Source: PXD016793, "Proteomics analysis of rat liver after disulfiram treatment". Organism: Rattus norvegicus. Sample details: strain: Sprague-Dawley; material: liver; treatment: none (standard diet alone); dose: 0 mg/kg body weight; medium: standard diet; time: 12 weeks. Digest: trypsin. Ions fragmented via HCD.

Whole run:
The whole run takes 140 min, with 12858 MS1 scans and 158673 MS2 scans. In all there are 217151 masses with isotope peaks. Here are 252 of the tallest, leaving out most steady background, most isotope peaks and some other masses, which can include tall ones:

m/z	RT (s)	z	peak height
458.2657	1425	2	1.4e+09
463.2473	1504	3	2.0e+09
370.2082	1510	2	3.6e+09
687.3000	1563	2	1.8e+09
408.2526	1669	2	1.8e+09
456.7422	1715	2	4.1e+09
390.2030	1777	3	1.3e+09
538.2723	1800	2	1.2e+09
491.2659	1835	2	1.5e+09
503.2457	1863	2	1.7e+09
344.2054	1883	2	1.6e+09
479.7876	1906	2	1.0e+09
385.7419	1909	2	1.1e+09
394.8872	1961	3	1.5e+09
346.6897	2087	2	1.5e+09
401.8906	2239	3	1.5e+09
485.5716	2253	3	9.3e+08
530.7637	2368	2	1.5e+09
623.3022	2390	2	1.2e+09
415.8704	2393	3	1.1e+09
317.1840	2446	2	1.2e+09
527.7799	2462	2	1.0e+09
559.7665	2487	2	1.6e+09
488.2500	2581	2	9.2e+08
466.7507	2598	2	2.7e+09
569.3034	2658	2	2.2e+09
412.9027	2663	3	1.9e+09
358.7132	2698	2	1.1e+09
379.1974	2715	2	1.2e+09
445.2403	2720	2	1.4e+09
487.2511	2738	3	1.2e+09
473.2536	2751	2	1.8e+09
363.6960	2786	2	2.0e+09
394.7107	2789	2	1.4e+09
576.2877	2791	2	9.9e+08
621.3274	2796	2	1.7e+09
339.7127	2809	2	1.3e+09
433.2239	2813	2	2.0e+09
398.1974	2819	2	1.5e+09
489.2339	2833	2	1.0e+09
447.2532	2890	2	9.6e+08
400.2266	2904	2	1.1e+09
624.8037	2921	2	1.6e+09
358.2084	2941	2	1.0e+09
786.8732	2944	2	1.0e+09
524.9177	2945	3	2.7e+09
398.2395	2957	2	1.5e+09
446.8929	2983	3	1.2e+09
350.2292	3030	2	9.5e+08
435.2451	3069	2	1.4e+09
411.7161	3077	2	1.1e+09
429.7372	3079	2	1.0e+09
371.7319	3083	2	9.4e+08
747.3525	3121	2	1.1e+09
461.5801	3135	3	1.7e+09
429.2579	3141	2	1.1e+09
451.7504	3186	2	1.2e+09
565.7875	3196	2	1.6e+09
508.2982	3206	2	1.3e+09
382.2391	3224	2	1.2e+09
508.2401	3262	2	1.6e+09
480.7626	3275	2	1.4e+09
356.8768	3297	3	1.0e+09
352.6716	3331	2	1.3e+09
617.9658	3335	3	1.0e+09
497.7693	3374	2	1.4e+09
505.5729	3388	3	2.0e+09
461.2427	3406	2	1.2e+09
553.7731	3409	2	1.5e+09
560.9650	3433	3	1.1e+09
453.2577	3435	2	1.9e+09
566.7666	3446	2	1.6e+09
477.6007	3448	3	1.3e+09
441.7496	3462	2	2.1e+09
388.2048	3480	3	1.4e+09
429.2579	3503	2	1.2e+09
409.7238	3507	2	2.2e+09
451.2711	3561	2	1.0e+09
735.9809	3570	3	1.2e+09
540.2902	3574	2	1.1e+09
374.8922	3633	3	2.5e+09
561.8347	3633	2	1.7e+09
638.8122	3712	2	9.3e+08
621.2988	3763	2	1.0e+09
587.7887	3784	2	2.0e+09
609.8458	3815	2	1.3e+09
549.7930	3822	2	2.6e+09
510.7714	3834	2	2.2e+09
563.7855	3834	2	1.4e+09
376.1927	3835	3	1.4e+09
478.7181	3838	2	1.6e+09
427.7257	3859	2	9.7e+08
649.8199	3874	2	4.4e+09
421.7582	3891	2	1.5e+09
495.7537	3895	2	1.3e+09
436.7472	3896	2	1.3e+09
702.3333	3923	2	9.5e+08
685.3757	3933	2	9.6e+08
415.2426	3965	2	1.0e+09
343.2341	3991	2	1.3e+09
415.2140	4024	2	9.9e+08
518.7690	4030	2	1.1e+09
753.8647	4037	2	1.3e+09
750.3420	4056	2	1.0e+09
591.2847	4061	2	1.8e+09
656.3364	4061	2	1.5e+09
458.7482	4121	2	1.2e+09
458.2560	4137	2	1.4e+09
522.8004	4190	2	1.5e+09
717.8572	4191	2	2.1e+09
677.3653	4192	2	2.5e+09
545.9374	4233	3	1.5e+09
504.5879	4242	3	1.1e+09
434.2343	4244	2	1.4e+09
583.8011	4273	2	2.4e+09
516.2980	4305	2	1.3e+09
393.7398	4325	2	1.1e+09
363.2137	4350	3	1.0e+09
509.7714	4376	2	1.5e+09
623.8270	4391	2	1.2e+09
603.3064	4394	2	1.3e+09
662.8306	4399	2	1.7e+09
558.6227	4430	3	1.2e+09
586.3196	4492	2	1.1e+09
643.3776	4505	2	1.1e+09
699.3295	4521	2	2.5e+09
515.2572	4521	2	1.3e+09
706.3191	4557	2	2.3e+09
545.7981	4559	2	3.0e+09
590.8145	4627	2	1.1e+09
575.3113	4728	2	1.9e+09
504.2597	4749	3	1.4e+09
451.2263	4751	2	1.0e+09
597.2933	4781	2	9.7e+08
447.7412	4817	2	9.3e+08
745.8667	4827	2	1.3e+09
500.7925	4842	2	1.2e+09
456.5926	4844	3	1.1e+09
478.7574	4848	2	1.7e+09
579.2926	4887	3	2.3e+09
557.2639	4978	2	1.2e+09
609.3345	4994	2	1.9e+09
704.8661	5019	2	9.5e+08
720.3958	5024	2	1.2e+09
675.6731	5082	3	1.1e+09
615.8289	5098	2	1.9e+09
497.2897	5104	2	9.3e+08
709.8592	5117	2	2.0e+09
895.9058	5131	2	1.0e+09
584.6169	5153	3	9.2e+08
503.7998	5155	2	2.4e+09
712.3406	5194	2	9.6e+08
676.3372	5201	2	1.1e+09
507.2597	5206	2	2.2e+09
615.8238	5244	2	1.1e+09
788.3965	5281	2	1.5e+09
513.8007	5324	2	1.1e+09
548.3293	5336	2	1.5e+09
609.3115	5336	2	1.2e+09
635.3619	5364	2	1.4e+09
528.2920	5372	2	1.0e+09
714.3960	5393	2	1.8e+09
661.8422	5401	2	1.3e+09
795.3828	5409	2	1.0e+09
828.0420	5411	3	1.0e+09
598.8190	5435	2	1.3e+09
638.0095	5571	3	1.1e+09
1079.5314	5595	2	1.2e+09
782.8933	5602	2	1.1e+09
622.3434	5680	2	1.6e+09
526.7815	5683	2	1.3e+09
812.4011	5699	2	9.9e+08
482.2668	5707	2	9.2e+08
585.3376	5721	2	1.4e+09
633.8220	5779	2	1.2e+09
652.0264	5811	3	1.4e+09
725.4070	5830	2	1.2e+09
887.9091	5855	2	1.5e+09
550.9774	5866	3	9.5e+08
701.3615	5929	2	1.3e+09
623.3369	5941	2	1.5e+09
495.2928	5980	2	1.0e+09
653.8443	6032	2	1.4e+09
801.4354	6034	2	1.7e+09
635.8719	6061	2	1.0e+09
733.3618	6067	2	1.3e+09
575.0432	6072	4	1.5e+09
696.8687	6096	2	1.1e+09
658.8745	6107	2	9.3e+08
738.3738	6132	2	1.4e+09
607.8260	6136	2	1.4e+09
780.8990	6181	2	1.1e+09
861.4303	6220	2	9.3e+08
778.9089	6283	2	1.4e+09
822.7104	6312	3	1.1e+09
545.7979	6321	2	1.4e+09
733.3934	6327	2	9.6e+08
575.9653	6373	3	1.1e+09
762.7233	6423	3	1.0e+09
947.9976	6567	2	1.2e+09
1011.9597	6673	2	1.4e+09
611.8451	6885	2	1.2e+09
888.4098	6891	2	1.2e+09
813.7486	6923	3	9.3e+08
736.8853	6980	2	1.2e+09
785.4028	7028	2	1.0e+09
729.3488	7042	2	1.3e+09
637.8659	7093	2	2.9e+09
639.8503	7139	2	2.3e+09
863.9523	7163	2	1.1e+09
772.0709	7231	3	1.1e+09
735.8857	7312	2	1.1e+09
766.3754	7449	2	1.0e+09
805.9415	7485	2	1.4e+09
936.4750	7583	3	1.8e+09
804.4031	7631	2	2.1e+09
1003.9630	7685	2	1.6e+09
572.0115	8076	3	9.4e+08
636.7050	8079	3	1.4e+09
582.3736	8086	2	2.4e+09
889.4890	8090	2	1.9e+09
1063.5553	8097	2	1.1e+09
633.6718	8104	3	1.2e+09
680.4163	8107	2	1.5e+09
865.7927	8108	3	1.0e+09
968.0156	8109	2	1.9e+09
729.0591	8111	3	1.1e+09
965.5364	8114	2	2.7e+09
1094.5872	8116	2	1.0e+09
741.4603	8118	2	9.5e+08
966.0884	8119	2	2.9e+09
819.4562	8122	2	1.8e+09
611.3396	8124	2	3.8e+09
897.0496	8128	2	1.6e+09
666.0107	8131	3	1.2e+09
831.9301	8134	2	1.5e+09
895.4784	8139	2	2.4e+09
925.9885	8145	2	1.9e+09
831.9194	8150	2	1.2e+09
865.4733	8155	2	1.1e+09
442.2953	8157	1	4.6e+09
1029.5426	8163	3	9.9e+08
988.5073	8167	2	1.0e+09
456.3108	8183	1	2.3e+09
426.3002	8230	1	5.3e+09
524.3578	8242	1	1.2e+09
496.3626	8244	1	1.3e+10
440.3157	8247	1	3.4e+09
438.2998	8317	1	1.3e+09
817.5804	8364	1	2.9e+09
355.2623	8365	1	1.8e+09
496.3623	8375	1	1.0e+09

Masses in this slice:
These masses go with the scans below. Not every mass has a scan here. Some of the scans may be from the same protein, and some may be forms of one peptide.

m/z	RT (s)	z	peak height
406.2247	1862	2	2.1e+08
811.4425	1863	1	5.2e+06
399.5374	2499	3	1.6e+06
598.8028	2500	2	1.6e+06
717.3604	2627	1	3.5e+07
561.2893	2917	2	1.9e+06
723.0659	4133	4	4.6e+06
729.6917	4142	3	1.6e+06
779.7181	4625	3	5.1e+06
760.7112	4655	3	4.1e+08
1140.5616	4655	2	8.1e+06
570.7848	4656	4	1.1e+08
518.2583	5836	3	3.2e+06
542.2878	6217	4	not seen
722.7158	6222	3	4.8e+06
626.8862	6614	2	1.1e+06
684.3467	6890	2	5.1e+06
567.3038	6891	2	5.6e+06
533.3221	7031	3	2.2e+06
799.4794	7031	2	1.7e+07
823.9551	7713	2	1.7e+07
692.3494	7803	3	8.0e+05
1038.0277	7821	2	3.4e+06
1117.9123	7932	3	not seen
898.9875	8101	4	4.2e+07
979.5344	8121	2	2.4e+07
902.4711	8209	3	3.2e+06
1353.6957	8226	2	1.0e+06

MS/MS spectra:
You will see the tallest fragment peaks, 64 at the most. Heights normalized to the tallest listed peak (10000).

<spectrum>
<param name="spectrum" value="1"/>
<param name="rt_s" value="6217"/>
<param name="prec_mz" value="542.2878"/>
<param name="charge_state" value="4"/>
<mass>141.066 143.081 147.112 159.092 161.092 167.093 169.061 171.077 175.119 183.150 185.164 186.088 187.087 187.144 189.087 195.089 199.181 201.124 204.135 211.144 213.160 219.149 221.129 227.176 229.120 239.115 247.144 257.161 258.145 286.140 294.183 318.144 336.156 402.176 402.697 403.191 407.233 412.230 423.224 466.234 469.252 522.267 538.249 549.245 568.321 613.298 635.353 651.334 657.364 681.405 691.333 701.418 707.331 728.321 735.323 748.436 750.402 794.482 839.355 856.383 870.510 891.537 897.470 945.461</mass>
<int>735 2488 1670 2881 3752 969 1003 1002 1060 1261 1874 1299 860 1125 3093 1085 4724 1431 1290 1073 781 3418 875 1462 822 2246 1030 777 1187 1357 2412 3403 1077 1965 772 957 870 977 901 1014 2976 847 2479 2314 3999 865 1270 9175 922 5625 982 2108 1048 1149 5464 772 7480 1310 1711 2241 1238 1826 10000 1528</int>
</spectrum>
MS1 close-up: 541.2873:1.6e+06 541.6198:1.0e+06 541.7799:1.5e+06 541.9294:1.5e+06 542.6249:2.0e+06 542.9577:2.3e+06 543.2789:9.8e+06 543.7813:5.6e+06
Candidates:
- GQETISQLHSTVHLIEFAR 0.90
Protein: Perilipin (Plin2, A0A8I6AJ35)
Peak assignments:
169.061  b2-NH3
175.119  y1
186.088  b2
522.267  y4
635.353  y5
748.436  y6
Likely co-fragmented peptide: THYFWPLLVGHQK, 3+, precursor 542.62. Ions: y1 147.112, b2 239.115, b3 402.176, y3 412.230, y4 469.252, b4 549.245, y5 568.321, y6 681.405, b5 735.323, y8 891.537, b7 945.461

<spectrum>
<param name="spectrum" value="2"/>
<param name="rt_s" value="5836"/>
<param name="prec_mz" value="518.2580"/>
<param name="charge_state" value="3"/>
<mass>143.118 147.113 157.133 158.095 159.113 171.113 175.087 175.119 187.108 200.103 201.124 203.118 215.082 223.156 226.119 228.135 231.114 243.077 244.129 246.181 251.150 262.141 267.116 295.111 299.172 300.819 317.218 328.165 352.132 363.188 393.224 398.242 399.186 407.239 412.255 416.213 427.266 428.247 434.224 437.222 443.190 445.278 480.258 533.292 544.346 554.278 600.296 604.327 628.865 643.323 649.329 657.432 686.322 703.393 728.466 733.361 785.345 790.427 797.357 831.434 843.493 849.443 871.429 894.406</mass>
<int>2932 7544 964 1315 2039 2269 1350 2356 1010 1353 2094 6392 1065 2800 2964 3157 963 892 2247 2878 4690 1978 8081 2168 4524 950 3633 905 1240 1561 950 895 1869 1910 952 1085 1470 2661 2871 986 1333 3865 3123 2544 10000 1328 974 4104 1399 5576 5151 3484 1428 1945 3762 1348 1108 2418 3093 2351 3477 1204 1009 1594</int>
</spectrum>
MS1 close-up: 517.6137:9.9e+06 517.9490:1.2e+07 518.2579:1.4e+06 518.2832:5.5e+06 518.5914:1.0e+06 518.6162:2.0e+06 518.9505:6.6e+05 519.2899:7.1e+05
Candidates:
- HLGVM[Oxidation]AGDIYSAFR 0.99
Protein: Perilipin (Plin2, A0A8I6AJ35)
Peak assignments:
158.095  y1-NH3
175.119  y1
223.156  a2
251.150  b2
393.224  y3
399.186  b8++
407.239  b4
480.258  y4
554.278  b5
643.323  y5
733.361  b8-CH4SO
797.357  b8
871.429  y7
Likely co-fragmented peptide: M[Oxidation]FGIDKDAIVQAVK, 3+, precursor 517.61. Ions: y1 147.113, y2 246.181, b2 295.111, y3 317.218, b3 352.132, y4 445.278, y5 544.346, y6 657.432, y7 728.466, y8 843.493, b8 894.406

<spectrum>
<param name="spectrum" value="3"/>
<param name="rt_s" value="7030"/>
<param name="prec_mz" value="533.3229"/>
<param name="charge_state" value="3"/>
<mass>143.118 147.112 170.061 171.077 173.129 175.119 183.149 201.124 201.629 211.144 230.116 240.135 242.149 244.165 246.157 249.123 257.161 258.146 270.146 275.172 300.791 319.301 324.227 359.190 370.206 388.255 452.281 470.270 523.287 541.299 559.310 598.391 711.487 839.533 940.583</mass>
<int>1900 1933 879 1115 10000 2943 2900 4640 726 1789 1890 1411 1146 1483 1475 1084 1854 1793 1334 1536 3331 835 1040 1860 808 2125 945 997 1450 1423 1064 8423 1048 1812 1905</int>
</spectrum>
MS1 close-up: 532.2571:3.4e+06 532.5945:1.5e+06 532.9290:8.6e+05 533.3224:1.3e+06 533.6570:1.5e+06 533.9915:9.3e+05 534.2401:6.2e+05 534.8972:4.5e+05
Candidates:
- TVTSVAVTGALPIIQK 0.99
Protein: Perilipin (Plin2, A0A8I6AJ35)
Peak assignments:
147.112  y1
173.129  a2
183.149  int(LP-CO)
201.124  b2
211.144  int(LP)
230.116  int(TGA)
242.149  int(IQ)
257.161  y2-H2O
258.146  y2-NH3
275.172  y2
324.227  int(LPI)
359.190  int(TSVA)
388.255  y3
541.299  b6-H2O
559.310  b6
598.391  y5
839.533  y8
940.583  y9

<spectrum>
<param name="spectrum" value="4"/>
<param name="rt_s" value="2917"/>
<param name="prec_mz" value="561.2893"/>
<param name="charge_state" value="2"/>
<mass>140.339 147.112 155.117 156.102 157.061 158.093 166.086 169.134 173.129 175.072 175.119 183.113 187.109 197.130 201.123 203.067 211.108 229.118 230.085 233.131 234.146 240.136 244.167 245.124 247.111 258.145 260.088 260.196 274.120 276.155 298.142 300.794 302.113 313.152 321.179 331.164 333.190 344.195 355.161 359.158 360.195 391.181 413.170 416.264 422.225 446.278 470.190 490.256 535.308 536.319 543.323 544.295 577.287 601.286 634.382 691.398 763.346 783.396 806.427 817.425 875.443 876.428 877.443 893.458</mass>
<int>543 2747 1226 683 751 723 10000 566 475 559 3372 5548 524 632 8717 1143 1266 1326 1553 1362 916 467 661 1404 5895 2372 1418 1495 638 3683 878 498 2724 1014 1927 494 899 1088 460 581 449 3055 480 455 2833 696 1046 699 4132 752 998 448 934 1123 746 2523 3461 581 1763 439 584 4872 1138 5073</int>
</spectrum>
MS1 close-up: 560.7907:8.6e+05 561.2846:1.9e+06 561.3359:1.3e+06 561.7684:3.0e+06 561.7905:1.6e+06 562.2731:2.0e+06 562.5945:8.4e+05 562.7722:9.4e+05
Candidates:
- EVSDGVLTSSK 0.99
Protein: Perilipin (Plin2, A0A8I6AJ35)
Peak assignments:
147.112  y1
201.123  a2
211.108  b2-H2O
229.118  b2
234.146  y2
260.088  int(SDG)
298.142  b3-H2O
321.179  y3
359.158  int(VSDG)
413.170  b4-H2O
422.225  y4
470.190  b5-H2O
535.308  y5
634.382  y6
691.398  y7
783.396  b8-H2O
806.427  y8
875.443  y9-H2O
876.428  y9-NH3
893.458  y9
Likely co-fragmented peptide: VM[Oxidation]IGESVDEK, 2+, precursor 561.77. Ions: b2 247.111, y2 276.155, b3 360.195, y3 391.181, y5 577.287, y7 763.346

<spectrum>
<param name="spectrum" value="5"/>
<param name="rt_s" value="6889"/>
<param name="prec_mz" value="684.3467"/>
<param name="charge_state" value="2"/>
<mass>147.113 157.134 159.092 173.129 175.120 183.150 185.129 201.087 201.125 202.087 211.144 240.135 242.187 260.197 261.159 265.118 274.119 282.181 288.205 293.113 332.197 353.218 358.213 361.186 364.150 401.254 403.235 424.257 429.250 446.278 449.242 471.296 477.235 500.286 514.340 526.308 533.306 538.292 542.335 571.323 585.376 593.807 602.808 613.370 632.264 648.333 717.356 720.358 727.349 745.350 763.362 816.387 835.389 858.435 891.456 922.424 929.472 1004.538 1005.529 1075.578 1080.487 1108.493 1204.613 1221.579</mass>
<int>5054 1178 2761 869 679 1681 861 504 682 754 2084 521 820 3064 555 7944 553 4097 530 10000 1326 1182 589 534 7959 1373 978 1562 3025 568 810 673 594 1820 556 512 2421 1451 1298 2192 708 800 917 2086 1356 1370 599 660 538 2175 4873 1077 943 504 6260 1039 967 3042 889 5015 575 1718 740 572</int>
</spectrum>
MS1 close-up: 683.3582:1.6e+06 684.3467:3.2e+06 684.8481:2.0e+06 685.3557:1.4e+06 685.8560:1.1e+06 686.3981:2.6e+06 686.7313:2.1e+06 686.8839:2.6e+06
Candidates:
- YEALKDDSWLK 0.99
Protein: Malate dehydrogenase, cytoplasmic (Mdh1, O88989)
Peak assignments:
147.113  y1
157.134  int(AL-CO)
159.092  imm W
185.129  int(AL)
201.087  int(EA)
242.187  y2-H2O
260.197  y2
265.118  a2
274.119  int(SW)
293.113  b2
364.150  b3
429.250  y3-NH3
446.278  y3
449.242  a4
477.235  b4
533.306  y4
538.292  y9++
593.807  y10-H2O++
602.808  y10++
648.333  y5
720.358  b6
745.350  y6-H2O
763.362  y6
835.389  b7
891.456  y7
922.424  b8
1004.538  y8
1075.578  y9
1108.493  b9
1204.613  y10
1221.579  b10

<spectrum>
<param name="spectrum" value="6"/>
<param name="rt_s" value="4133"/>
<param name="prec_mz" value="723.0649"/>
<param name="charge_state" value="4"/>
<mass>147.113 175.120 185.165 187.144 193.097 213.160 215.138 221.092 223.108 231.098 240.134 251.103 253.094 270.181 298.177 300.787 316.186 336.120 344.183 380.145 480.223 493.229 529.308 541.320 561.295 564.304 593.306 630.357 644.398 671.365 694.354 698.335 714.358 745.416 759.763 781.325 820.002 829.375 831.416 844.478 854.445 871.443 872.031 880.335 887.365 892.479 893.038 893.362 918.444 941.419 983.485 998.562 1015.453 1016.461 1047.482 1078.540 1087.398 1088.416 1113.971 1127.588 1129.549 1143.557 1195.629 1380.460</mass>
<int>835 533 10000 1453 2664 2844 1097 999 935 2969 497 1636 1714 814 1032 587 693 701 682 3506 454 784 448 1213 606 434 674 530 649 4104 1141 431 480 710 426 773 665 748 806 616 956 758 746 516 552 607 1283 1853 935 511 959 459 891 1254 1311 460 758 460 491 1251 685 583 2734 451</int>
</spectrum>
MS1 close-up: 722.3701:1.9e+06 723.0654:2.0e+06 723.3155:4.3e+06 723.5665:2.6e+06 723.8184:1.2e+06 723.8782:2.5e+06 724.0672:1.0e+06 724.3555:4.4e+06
Candidates:
- IVGYDDTDESHC[Carbamidomethyl]AEHIESHTLSM[Oxidation]AR 0.99
Protein: Perilipin (Plin2, A0A8I6AJ35)
Peak assignments:
175.120  y1
185.165  a2
213.160  b2
270.181  b3
336.120  int(GYD)
480.223  y4
529.308  y5-CH4SO
593.306  y5
630.357  y6-CH4SO
694.354  y6
781.325  y20+++
829.375  y14++
831.416  y7
854.445  y8-CH4SO
893.038  y23+++
918.444  y8
941.419  y16++
983.485  y9-CH4SO
1047.482  y9
1113.971  y19++
1143.557  y10-NH3

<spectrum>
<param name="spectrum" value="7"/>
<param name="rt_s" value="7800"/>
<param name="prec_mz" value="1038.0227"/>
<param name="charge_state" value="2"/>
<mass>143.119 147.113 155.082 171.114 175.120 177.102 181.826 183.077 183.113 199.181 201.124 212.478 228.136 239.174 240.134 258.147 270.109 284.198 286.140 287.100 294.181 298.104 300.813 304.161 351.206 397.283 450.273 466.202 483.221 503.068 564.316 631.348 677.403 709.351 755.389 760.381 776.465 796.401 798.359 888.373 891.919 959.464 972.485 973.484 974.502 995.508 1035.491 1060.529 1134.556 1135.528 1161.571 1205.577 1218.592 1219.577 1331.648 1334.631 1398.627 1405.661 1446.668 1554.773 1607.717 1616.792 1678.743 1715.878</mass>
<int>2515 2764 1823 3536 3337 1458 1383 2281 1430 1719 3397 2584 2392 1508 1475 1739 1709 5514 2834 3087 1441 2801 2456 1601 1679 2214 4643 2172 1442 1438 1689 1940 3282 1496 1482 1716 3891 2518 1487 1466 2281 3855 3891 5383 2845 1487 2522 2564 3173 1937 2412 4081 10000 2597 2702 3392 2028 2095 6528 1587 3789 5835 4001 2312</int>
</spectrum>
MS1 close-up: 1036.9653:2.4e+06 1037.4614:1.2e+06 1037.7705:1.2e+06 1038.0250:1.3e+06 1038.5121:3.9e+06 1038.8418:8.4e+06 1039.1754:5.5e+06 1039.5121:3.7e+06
Candidates:
- AVLLASDAEAC[Carbamidomethyl]TLEEVVER 0.99
Protein: Inverted formin 2 (Inf2, A0ABK0LVR6)
Peak assignments:
143.119  a2
171.114  b2
175.120  y1
284.198  b3
304.161  y2
397.283  b4
631.348  y5
760.381  y6
974.502  y8
1134.556  y9
1205.577  y10
1334.631  y11
1405.661  y12
1607.717  y14
1678.743  y15

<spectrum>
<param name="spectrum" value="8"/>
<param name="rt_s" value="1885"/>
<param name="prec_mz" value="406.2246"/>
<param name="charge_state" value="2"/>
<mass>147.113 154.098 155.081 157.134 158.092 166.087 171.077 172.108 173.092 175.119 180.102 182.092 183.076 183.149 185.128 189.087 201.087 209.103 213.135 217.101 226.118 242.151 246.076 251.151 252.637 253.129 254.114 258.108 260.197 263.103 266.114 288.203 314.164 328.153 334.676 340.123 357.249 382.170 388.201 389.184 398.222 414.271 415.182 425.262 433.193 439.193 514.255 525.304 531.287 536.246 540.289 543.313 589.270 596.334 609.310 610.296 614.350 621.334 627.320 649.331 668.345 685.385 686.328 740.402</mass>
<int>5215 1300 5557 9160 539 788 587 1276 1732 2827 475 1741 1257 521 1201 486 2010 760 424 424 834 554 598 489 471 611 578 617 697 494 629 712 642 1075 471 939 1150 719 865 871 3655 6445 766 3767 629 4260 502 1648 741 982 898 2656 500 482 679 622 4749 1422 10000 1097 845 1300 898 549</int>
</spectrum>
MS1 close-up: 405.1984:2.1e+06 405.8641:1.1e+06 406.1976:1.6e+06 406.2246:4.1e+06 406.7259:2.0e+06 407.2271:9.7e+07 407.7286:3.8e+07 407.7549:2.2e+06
Candidates:
- AISDHIR 0.99
Protein: Malate dehydrogenase, cytoplasmic (Mdh1, O88989)
Peak assignments:
157.134  a2
158.092  y1-NH3
175.119  y1
185.128  b2
288.203  y2
314.164  y5++
340.123  int(SDH)
425.262  y3
540.289  y4
609.310  y5-H2O
610.296  y5-NH3
627.320  y5
740.402  y6

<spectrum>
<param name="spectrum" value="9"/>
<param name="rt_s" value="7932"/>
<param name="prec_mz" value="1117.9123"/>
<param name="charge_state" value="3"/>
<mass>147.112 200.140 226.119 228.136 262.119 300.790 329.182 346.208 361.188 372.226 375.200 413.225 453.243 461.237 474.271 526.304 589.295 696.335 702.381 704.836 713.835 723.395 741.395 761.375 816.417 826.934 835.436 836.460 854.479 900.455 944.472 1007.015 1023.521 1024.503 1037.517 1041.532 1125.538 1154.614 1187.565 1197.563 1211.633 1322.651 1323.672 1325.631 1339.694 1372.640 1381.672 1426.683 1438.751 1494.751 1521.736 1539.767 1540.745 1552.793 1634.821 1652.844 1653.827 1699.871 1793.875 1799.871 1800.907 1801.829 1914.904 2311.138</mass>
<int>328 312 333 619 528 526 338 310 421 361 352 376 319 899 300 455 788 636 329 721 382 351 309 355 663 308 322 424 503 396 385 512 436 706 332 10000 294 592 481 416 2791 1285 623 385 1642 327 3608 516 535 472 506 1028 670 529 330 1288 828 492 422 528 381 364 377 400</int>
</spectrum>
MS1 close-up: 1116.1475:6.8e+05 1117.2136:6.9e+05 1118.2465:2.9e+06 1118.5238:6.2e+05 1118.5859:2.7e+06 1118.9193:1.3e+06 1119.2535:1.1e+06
Candidates:
- NLTQQLHTTC[Carbamidomethyl]QTLLFNVQGLPQNIQDQAK 0.99
Protein: Perilipin (Plin2, A0A8I6AJ35)
Peak assignments:
147.112  y1
200.140  a2
226.119  int(PQ)
228.136  b2
262.119  int(FN)
329.182  b3
346.208  y3
361.188  int(FNV)
375.200  int(LFN)
453.243  int(LHTT)
461.237  y4
474.271  int(LFNV)
589.295  y5
696.335  int(PQNIQD)
702.381  y6
704.836  b12-H2O++
713.835  b12++
761.375  b13-H2O++
816.417  y7
826.934  b14++
835.436  b7
900.455  b15++
944.472  y8
1007.015  b17++
1023.521  y9-H2O
1024.503  y9-NH3
1037.517  b9
1041.532  y9
1154.614  y10
1197.563  b10
1211.633  y11
1322.651  y12-NH3
1325.631  b11
1339.694  y12
1426.683  b12
1438.751  y13
1494.751  b26-H2O++
1521.736  b13-H2O
1539.767  b13
1552.793  y14
1634.821  b14-H2O
1652.844  b14
1699.871  y15

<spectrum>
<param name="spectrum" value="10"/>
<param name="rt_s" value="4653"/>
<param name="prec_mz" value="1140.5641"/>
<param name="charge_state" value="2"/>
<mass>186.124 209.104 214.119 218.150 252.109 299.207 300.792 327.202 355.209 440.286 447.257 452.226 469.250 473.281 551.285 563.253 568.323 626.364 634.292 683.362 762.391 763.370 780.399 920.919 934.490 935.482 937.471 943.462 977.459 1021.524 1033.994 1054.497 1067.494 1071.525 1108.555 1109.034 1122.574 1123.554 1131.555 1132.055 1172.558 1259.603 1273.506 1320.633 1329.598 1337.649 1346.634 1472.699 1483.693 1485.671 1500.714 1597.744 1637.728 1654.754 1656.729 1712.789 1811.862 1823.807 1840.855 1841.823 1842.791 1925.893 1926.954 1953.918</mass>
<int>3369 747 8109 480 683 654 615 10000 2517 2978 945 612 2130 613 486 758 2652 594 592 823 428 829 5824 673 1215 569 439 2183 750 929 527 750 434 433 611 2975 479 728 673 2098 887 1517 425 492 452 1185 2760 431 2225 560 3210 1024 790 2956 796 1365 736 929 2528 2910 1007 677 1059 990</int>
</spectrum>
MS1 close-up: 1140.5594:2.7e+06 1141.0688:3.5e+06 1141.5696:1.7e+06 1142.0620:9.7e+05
Candidates:
- NVIIWGNHSSTQYPDVNHAK 0.99
Protein: Malate dehydrogenase, cytoplasmic (Mdh1, O88989)
Peak assignments:
186.124  a2
209.104  int(HA)
214.119  b2
218.150  y2
252.109  int(NH)
299.207  a3
327.202  b3
355.209  y3
440.286  b4
452.226  y4-NH3
469.250  y4
551.285  y5-NH3
563.253  int(PDVNH)
568.323  y5
626.364  b5
634.292  int(PDVNHA)
762.391  y7-H2O
763.370  y7-NH3
780.399  y7
920.919  y16++
934.490  b8
943.462  y8
977.459  y17++
1021.524  b9
1033.994  y18++
1054.497  y9-NH3
1067.494  b19++
1071.525  y9
1108.555  b10
1131.555  prec-H2O++
1132.055  prec-NH3++
1172.558  y10
1259.603  y11
1320.633  b12-NH3
1329.598  y12-NH3
1337.649  b12
1346.634  y12
1483.693  y13
1500.714  b13
1597.744  y14
1637.728  y15-NH3
1654.754  y15
1712.789  b15
1811.862  b16
1823.807  y16-NH3
1840.855  y16
1925.893  b17
1953.918  y17

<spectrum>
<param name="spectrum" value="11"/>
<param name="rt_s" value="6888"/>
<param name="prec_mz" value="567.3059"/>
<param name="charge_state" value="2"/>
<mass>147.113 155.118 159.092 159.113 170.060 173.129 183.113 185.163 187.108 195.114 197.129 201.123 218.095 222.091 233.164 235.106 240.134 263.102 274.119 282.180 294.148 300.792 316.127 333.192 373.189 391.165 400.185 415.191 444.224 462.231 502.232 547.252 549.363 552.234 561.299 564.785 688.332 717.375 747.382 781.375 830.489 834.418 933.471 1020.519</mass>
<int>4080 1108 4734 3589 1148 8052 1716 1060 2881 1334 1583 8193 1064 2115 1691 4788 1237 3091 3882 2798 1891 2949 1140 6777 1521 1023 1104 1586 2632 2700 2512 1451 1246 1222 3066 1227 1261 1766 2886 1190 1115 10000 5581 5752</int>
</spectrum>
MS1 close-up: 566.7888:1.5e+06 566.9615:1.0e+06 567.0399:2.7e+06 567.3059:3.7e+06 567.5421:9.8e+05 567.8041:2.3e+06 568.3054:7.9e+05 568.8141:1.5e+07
Candidates:
- LSVSWVEWK 0.99
Protein: Perilipin (Plin2, A0A8I6AJ35)
Peak assignments:
147.113  y1
159.092  imm W
159.113  int(SV-CO)
173.129  a2
183.113  b2-H2O
187.108  int(SV)
201.123  b2
274.119  int(SW)
282.180  b3-H2O
316.127  int(EW)
333.192  y2
373.189  int(VSW)
444.224  y3-H2O
462.231  y3
502.232  int(SWVE)
561.299  y4
747.382  y5
834.418  y6
933.471  y7
1020.519  y8

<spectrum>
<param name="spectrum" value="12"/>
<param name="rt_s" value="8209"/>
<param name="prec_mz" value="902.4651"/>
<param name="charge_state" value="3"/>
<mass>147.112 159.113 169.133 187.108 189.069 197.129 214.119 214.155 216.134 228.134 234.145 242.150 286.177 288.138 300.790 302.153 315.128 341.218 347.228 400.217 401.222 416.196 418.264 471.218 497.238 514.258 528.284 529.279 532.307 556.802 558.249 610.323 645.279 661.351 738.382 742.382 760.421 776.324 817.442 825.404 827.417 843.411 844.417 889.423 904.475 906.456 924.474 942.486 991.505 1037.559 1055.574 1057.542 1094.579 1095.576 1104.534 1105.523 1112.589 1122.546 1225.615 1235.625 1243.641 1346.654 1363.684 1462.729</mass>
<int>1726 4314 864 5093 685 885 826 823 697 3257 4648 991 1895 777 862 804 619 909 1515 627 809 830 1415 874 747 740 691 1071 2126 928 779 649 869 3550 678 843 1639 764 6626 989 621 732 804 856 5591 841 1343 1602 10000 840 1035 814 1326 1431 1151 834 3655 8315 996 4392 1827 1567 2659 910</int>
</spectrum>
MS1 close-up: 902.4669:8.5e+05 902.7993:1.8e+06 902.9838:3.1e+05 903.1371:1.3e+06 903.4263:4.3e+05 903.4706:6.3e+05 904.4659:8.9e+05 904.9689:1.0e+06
Candidates:
- SVVNGGIDTVLGMVQLMSSGVENAISK 0.99
Protein: Perilipin (Plin2, A0A8I6AJ35)
Peak assignments:
147.112  y1
159.113  a2
187.108  b2
189.069  int(GM)
214.119  int(VN)
214.155  int(QL-CO)
216.134  y2-H2O
228.134  int(VQ)
234.145  y2
242.150  int(QL)
286.177  b3
288.138  int(GMV)
302.153  int(LGM)
315.128  int(ENA)
341.218  int(VQL)
347.228  y3
400.217  b4
401.222  int(VLGM)
416.196  int(GMVQ)
418.264  y4
497.238  b6-NH3
514.258  b6
532.307  y5
610.323  b7-NH3
661.351  y6
742.382  b8
760.421  y7
817.442  y8
825.404  b9-H2O
843.411  b9
904.475  y9
924.474  b10-H2O
942.486  b10
991.505  y10
1037.559  b11-H2O
1055.574  b11
1094.579  b12-H2O
1095.576  b12-NH3
1104.534  y11-H2O
1105.523  y11-NH3
1112.589  b12
1122.546  y11
1225.615  b13-H2O
1235.625  y12
1243.641  b13
1346.654  y13-NH3
1363.684  y13

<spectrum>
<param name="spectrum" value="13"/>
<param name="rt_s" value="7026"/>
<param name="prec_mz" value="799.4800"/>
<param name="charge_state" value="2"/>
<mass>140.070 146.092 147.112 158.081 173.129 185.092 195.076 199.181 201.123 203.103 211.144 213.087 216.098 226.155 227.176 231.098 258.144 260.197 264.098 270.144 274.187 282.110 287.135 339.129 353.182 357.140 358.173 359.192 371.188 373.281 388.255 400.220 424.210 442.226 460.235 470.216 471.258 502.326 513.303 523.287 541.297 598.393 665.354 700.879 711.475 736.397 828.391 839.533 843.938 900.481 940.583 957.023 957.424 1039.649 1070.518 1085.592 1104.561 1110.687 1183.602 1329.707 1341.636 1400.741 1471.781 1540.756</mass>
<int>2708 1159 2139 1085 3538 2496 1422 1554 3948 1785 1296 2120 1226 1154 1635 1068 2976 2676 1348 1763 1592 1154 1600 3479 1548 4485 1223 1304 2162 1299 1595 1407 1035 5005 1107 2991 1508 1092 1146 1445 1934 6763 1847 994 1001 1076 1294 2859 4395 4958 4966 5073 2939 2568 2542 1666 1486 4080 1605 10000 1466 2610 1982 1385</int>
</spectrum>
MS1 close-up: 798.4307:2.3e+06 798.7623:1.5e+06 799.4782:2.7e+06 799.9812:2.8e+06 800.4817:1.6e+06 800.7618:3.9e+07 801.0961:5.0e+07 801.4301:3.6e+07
Same neutral mass as scan 3, in a different charge state and at about the same time. The peaks in common include scan 3's b2, y1, y3, y5, y8 and y9.
Candidates:
- TVTSVAVTGALPIIQK 0.98
Protein: Perilipin (Plin2, A0A8I6AJ35)
Peak assignments:
147.112  y1
173.129  a2
201.123  b2
258.144  y2-NH3
359.192  int(TSVA)
371.188  b4-H2O
388.255  y3
541.297  b6-H2O
598.393  y5
711.475  y6
839.533  y8
940.583  y9
1039.649  y10
1110.687  y11

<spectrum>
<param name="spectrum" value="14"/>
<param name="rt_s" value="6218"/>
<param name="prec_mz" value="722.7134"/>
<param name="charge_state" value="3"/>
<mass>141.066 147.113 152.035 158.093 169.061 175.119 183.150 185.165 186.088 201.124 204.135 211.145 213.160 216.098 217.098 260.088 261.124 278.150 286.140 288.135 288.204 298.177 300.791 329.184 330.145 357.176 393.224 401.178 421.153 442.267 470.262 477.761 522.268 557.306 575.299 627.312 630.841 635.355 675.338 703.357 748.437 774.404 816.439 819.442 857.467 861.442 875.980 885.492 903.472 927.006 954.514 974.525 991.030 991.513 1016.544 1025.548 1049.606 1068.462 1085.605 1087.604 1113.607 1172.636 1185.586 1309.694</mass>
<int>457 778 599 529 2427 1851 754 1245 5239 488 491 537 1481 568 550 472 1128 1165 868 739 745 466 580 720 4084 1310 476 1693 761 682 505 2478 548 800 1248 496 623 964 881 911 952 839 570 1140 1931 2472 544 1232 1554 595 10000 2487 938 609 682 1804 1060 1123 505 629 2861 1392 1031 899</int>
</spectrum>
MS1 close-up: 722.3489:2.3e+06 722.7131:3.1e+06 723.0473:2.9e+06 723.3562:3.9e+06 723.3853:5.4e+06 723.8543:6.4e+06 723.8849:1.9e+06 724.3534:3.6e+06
Same neutral mass as scan 1, at another charge and at about the same time. Shared peaks include scan 1's b2, y1, y4, y5 and y6.
Candidates:
- GQETISQLHSTVHLIEFAR 0.99
Protein: Perilipin (Plin2, A0A8I6AJ35)
Peak assignments:
158.093  a2
169.061  b2-NH3
175.119  y1
186.088  b2
329.184  int(ISQ)
393.224  y3
442.267  int(ISQL)
522.268  y4
635.355  y5
748.437  y6
819.442  y14++
875.980  y15++
885.492  y7
991.030  y17++
1085.605  y9
1172.636  y10
1309.694  y11

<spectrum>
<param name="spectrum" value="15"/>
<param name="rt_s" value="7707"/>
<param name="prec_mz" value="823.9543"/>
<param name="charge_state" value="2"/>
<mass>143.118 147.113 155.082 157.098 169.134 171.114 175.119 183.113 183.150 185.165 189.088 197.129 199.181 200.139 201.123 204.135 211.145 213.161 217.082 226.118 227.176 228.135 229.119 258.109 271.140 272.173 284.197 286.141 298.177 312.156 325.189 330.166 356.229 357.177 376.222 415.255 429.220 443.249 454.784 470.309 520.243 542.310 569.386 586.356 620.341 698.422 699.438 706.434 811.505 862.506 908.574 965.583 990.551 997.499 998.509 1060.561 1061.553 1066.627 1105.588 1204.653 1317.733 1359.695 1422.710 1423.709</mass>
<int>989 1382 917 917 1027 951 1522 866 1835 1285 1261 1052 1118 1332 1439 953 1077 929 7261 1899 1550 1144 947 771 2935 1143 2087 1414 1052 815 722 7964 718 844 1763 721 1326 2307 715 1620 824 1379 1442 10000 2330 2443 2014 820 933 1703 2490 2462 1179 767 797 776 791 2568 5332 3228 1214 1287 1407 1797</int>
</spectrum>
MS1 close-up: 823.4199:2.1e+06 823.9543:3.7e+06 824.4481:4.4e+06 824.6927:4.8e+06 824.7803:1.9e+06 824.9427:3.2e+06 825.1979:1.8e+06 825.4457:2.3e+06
Candidates:
- SELLVDQYLPLTQK 0.99
Protein: Perilipin (Plin2, A0A8I6AJ35)
Peak assignments:
147.113  y1
183.150  int(LP-CO)
185.165  int(LV-CO)
189.088  a2
199.181  int(LL-CO)
211.145  int(LP)
213.161  int(LV)
217.082  b2
227.176  int(LL)
312.156  b3-H2O
330.166  b3
376.222  y3
415.255  a4
443.249  b4
520.243  int(DQYL)
542.310  b5
586.356  y5
699.438  y6
862.506  y7
990.551  y8
1061.553  b9
1105.588  y9
1204.653  y10
1317.733  y11
Likely co-fragmented peptide: GVNIGGAGSYIYEKPPTEAPQVTGPIEVPVVR, 4+, precursor 824.44. Ions: b2 157.098, y1 175.119, b3 271.140, y4 470.309, y6 698.422, y7 811.505, y9 965.583, y10 1066.627

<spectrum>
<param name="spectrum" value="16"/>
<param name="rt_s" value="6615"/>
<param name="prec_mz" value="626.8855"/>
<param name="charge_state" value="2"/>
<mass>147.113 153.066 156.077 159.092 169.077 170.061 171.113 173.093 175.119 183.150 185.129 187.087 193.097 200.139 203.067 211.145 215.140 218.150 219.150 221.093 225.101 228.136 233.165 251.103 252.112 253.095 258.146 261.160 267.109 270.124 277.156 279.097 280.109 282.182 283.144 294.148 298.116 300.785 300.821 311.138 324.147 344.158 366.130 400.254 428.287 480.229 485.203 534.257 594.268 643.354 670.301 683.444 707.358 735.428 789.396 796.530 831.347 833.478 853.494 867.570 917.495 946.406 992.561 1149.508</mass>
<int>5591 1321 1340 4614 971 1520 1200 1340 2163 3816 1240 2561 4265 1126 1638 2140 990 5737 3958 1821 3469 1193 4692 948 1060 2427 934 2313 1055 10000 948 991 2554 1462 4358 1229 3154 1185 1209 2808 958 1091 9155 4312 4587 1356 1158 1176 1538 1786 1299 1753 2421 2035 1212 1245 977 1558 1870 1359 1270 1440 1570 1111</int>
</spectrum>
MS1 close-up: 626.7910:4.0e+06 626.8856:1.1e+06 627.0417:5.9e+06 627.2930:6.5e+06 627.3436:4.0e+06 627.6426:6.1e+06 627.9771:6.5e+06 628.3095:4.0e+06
Candidates:
- IGSQALGLIPGVK 0.90
Protein: AarF domain containing kinase 2 (Predicted) (Adck2, A6IEV4)
Peak assignments:
147.113  y1
171.113  b2
258.146  b3
400.254  y4
683.444  y7
796.530  y8
867.570  y9

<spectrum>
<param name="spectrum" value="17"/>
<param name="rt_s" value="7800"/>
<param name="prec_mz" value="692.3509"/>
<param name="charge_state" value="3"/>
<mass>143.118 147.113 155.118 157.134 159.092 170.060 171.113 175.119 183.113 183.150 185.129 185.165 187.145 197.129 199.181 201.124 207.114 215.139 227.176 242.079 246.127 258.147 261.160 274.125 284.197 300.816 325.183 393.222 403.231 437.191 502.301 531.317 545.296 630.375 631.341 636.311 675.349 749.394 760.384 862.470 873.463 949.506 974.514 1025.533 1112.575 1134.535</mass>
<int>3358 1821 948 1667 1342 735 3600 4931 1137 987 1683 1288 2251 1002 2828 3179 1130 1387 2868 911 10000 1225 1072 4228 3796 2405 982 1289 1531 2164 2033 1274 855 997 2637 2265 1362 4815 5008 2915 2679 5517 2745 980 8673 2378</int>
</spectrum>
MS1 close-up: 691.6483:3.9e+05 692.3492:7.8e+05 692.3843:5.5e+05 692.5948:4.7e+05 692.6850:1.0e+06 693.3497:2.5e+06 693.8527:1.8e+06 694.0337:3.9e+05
Same neutral mass as scan 7, in a different charge state and at about the same time. Recurring here: that scan's b2, b3, y1, y5, y6 and y8.
Candidates:
- AVLLASDAEAC[Carbamidomethyl]TLEEVVER 0.99
Protein: Inverted formin 2 (Inf2, A0ABK0LVR6)
Peak assignments:
143.118  a2
171.113  b2
175.119  y1
284.197  b3
403.231  y3
502.301  y4
631.341  y5
760.384  y6
873.463  y7
974.514  y8
Likely co-fragmented peptide: C[Carbamidomethyl]LYSLINEAFR, 2+, precursor 693.35. Ions: y3 393.222, y5 636.311, y6 749.394, y8 949.506, y9 1112.575

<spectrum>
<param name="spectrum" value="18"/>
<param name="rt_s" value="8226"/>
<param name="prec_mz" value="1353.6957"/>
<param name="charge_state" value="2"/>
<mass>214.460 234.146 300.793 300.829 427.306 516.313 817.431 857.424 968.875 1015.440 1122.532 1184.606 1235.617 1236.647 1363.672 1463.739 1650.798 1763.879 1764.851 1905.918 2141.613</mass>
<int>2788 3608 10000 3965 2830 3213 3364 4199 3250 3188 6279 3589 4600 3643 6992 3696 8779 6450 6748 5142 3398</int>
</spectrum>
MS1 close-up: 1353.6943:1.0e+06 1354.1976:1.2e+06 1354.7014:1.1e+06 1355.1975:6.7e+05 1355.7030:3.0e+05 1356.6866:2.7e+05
Candidates:
- SVVNGGIDTVLGMVQLMSSGVENAISK selected as M+1 0.70
- SVVN[Deamidated]GGIDTVLGMVQLMSSGVENAISK 0.20
Either deamidation, or the instrument picked a heavier isotope.
Protein: Perilipin (Plin2, A0A8I6AJ35)
Peak assignments (first sequence):
817.431  y8
1122.532  y11
1235.617  y12
1363.672  y13
1650.798  y16
1763.879  y17

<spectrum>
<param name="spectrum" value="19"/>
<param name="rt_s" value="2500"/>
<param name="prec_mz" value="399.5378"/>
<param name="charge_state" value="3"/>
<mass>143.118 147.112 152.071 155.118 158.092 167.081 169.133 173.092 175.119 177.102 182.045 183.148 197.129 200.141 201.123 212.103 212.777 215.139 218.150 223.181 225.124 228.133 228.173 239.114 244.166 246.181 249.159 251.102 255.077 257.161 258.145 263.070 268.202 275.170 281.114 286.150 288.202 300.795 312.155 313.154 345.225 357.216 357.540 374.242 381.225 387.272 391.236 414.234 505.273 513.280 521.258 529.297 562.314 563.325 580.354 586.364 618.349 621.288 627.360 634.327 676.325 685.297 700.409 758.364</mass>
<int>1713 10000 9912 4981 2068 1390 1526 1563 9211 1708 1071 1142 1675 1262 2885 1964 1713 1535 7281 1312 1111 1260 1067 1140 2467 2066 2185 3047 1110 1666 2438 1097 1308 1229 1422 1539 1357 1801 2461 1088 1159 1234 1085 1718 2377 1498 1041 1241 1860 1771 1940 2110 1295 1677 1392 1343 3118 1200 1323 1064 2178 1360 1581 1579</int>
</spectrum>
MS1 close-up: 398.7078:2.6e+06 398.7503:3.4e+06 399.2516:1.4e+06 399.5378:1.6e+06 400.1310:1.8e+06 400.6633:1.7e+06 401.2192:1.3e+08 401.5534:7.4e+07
Candidates:
- KVEGFDM[Oxidation]VQK 0.99
Protein: Perilipin (Plin2, A0A8I6AJ35)
Peak assignments:
147.112  y1
228.173  b2
257.161  y2-H2O
258.145  y2-NH3
275.170  y2
357.216  b3
374.242  y3
414.234  b4
676.325  b6

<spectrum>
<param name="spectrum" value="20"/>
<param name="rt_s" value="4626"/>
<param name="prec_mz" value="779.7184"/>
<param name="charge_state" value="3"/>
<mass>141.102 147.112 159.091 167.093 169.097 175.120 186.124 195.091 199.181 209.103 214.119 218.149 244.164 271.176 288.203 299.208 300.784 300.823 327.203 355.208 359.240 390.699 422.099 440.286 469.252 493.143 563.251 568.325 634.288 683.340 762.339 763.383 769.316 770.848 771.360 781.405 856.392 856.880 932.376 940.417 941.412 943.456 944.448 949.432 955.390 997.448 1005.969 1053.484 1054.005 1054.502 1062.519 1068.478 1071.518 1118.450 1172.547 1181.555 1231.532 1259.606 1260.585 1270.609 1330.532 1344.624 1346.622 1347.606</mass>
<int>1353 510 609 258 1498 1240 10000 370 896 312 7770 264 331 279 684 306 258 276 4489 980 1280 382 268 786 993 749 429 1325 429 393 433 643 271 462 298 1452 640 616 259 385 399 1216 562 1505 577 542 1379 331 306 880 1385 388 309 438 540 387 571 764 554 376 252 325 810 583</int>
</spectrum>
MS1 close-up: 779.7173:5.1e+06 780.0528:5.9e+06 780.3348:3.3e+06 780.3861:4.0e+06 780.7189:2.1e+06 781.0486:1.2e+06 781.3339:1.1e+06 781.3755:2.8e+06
Compared with scan 10, this peptide measures about 57.02 Da heavier. Recurring here: scan 10's y3, y4, y5, y8, y9, y10, y11 and y12. Moved by the same mass, divided by the ion's charge: scan 10's y16++ to 949.432, y17++ to 1005.969, y18++ to 1062.519.
Candidates:
- NVIIWGNH[Carbamidomethyl]SSTQYPDVNHAK 0.75
Protein: Malate dehydrogenase, cytoplasmic (Mdh1, O88989), if the peptide is right
Peak assignments:
147.112  y1
159.091  imm W
186.124  a2
209.103  int(HA)
214.119  b2
218.149  y2
299.208  a3
327.203  b3
355.208  y3
390.699  y7++
440.286  b4
469.252  y4
563.251  int(PDVNH)
568.325  y5
683.340  y6
762.339  y13-NH3++
763.383  y7-NH3
770.848  y13++
856.392  y15++
940.417  y16-H2O++
943.456  y8
949.432  y16++
997.448  y17-NH3++
1005.969  y17++
1054.005  y18-NH3++
1054.502  y9-NH3
1062.519  y18++
1071.518  y9
1172.547  y10
1259.606  y11
1346.622  y12

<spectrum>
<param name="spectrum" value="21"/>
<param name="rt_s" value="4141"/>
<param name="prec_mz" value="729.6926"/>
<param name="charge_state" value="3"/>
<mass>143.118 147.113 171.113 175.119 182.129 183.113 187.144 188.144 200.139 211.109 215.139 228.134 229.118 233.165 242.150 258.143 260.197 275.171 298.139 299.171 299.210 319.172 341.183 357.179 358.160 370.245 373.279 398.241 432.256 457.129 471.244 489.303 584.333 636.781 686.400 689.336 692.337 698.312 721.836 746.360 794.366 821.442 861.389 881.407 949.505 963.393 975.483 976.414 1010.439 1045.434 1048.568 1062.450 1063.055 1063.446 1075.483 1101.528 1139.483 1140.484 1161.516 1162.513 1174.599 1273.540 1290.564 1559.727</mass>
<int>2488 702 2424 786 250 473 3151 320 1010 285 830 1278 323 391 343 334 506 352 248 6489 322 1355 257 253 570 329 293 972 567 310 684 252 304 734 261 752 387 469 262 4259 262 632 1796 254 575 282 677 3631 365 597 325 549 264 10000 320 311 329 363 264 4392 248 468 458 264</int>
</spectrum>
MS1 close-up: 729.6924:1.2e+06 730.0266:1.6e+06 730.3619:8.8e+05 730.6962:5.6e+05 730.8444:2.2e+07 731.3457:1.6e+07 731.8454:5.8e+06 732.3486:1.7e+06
Candidates:
- TIQDHLLQVEESKDQM[Oxidation]EK 0.90
Protein: Nucleoprotein TPR (Tpr, F1MA98)
Peak assignments:
147.113  y1
187.144  a2
215.139  b2
258.143  y2-H2O
298.139  b5++
794.366  y6
821.442  b7
881.407  y7
949.505  b8
1010.439  y8
1048.568  b9
1075.483  y9-CH4SO
1139.483  y9
1140.484  y9 M+1

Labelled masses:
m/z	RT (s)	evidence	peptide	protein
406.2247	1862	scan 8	AISDHIR	Mdh1
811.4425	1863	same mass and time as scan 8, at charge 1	AISDHIR	Mdh1
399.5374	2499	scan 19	KVEGFDM[Oxidation]VQK	Plin2
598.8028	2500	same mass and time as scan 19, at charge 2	KVEGFDM[Oxidation]VQK	Plin2
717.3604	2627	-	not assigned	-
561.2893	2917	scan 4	EVSDGVLTSSK	Plin2
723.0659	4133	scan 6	IVGYDDTDESHC[Carbamidomethyl]AEHIESHTLSM[Oxidation]AR	Plin2
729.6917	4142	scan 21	TIQDHLLQVEESKDQM[Oxidation]EK	Tpr
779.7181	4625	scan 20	NVIIWGNH[Carbamidomethyl]SSTQYPDVNHAK (uncertain)	Mdh1, if the peptide is right
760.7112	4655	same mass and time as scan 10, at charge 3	NVIIWGNHSSTQYPDVNHAK	Mdh1
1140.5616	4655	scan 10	NVIIWGNHSSTQYPDVNHAK	Mdh1
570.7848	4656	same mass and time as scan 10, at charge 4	NVIIWGNHSSTQYPDVNHAK	Mdh1
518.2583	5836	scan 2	HLGVM[Oxidation]AGDIYSAFR	Plin2
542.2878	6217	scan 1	GQETISQLHSTVHLIEFAR	Plin2
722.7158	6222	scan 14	GQETISQLHSTVHLIEFAR	Plin2
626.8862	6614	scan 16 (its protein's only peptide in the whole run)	IGSQALGLIPGVK	Adck2 (rests on one peptide)
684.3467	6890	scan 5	YEALKDDSWLK	Mdh1
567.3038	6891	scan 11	LSVSWVEWK	Plin2
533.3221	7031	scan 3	TVTSVAVTGALPIIQK	Plin2
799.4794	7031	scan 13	TVTSVAVTGALPIIQK	Plin2
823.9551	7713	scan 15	SELLVDQYLPLTQK	Plin2
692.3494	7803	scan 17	AVLLASDAEAC[Carbamidomethyl]TLEEVVER	Inf2
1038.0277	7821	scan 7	AVLLASDAEAC[Carbamidomethyl]TLEEVVER	Inf2
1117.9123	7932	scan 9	NLTQQLHTTC[Carbamidomethyl]QTLLFNVQGLPQNIQDQAK	Plin2
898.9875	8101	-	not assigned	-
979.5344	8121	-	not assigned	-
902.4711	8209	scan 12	SVVNGGIDTVLGMVQLMSSGVENAISK	Plin2
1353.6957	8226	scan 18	SVVNGGIDTVLGMVQLMSSGVENAISK selected as M+1 (uncertain)	Plin2

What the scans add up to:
- Scans 1, 2, 3, 4, 6, 9, 11, 12, 13, 14, 15, 18 and 19: 10 peptides of Perilipin (Plin2, A0A8I6AJ35). These scans cover residues 89-104, 187-227, 235-244, 277-295, 309-317, 319-386 and 393-403 of its 454 residues.
- Scans 5, 8 and 10: 3 peptides of Malate dehydrogenase, cytoplasmic (Mdh1, O88989). These scans cover residues 180-199, 210-220 and 249-255 of its 334 residues. Scan 20 may belong here too.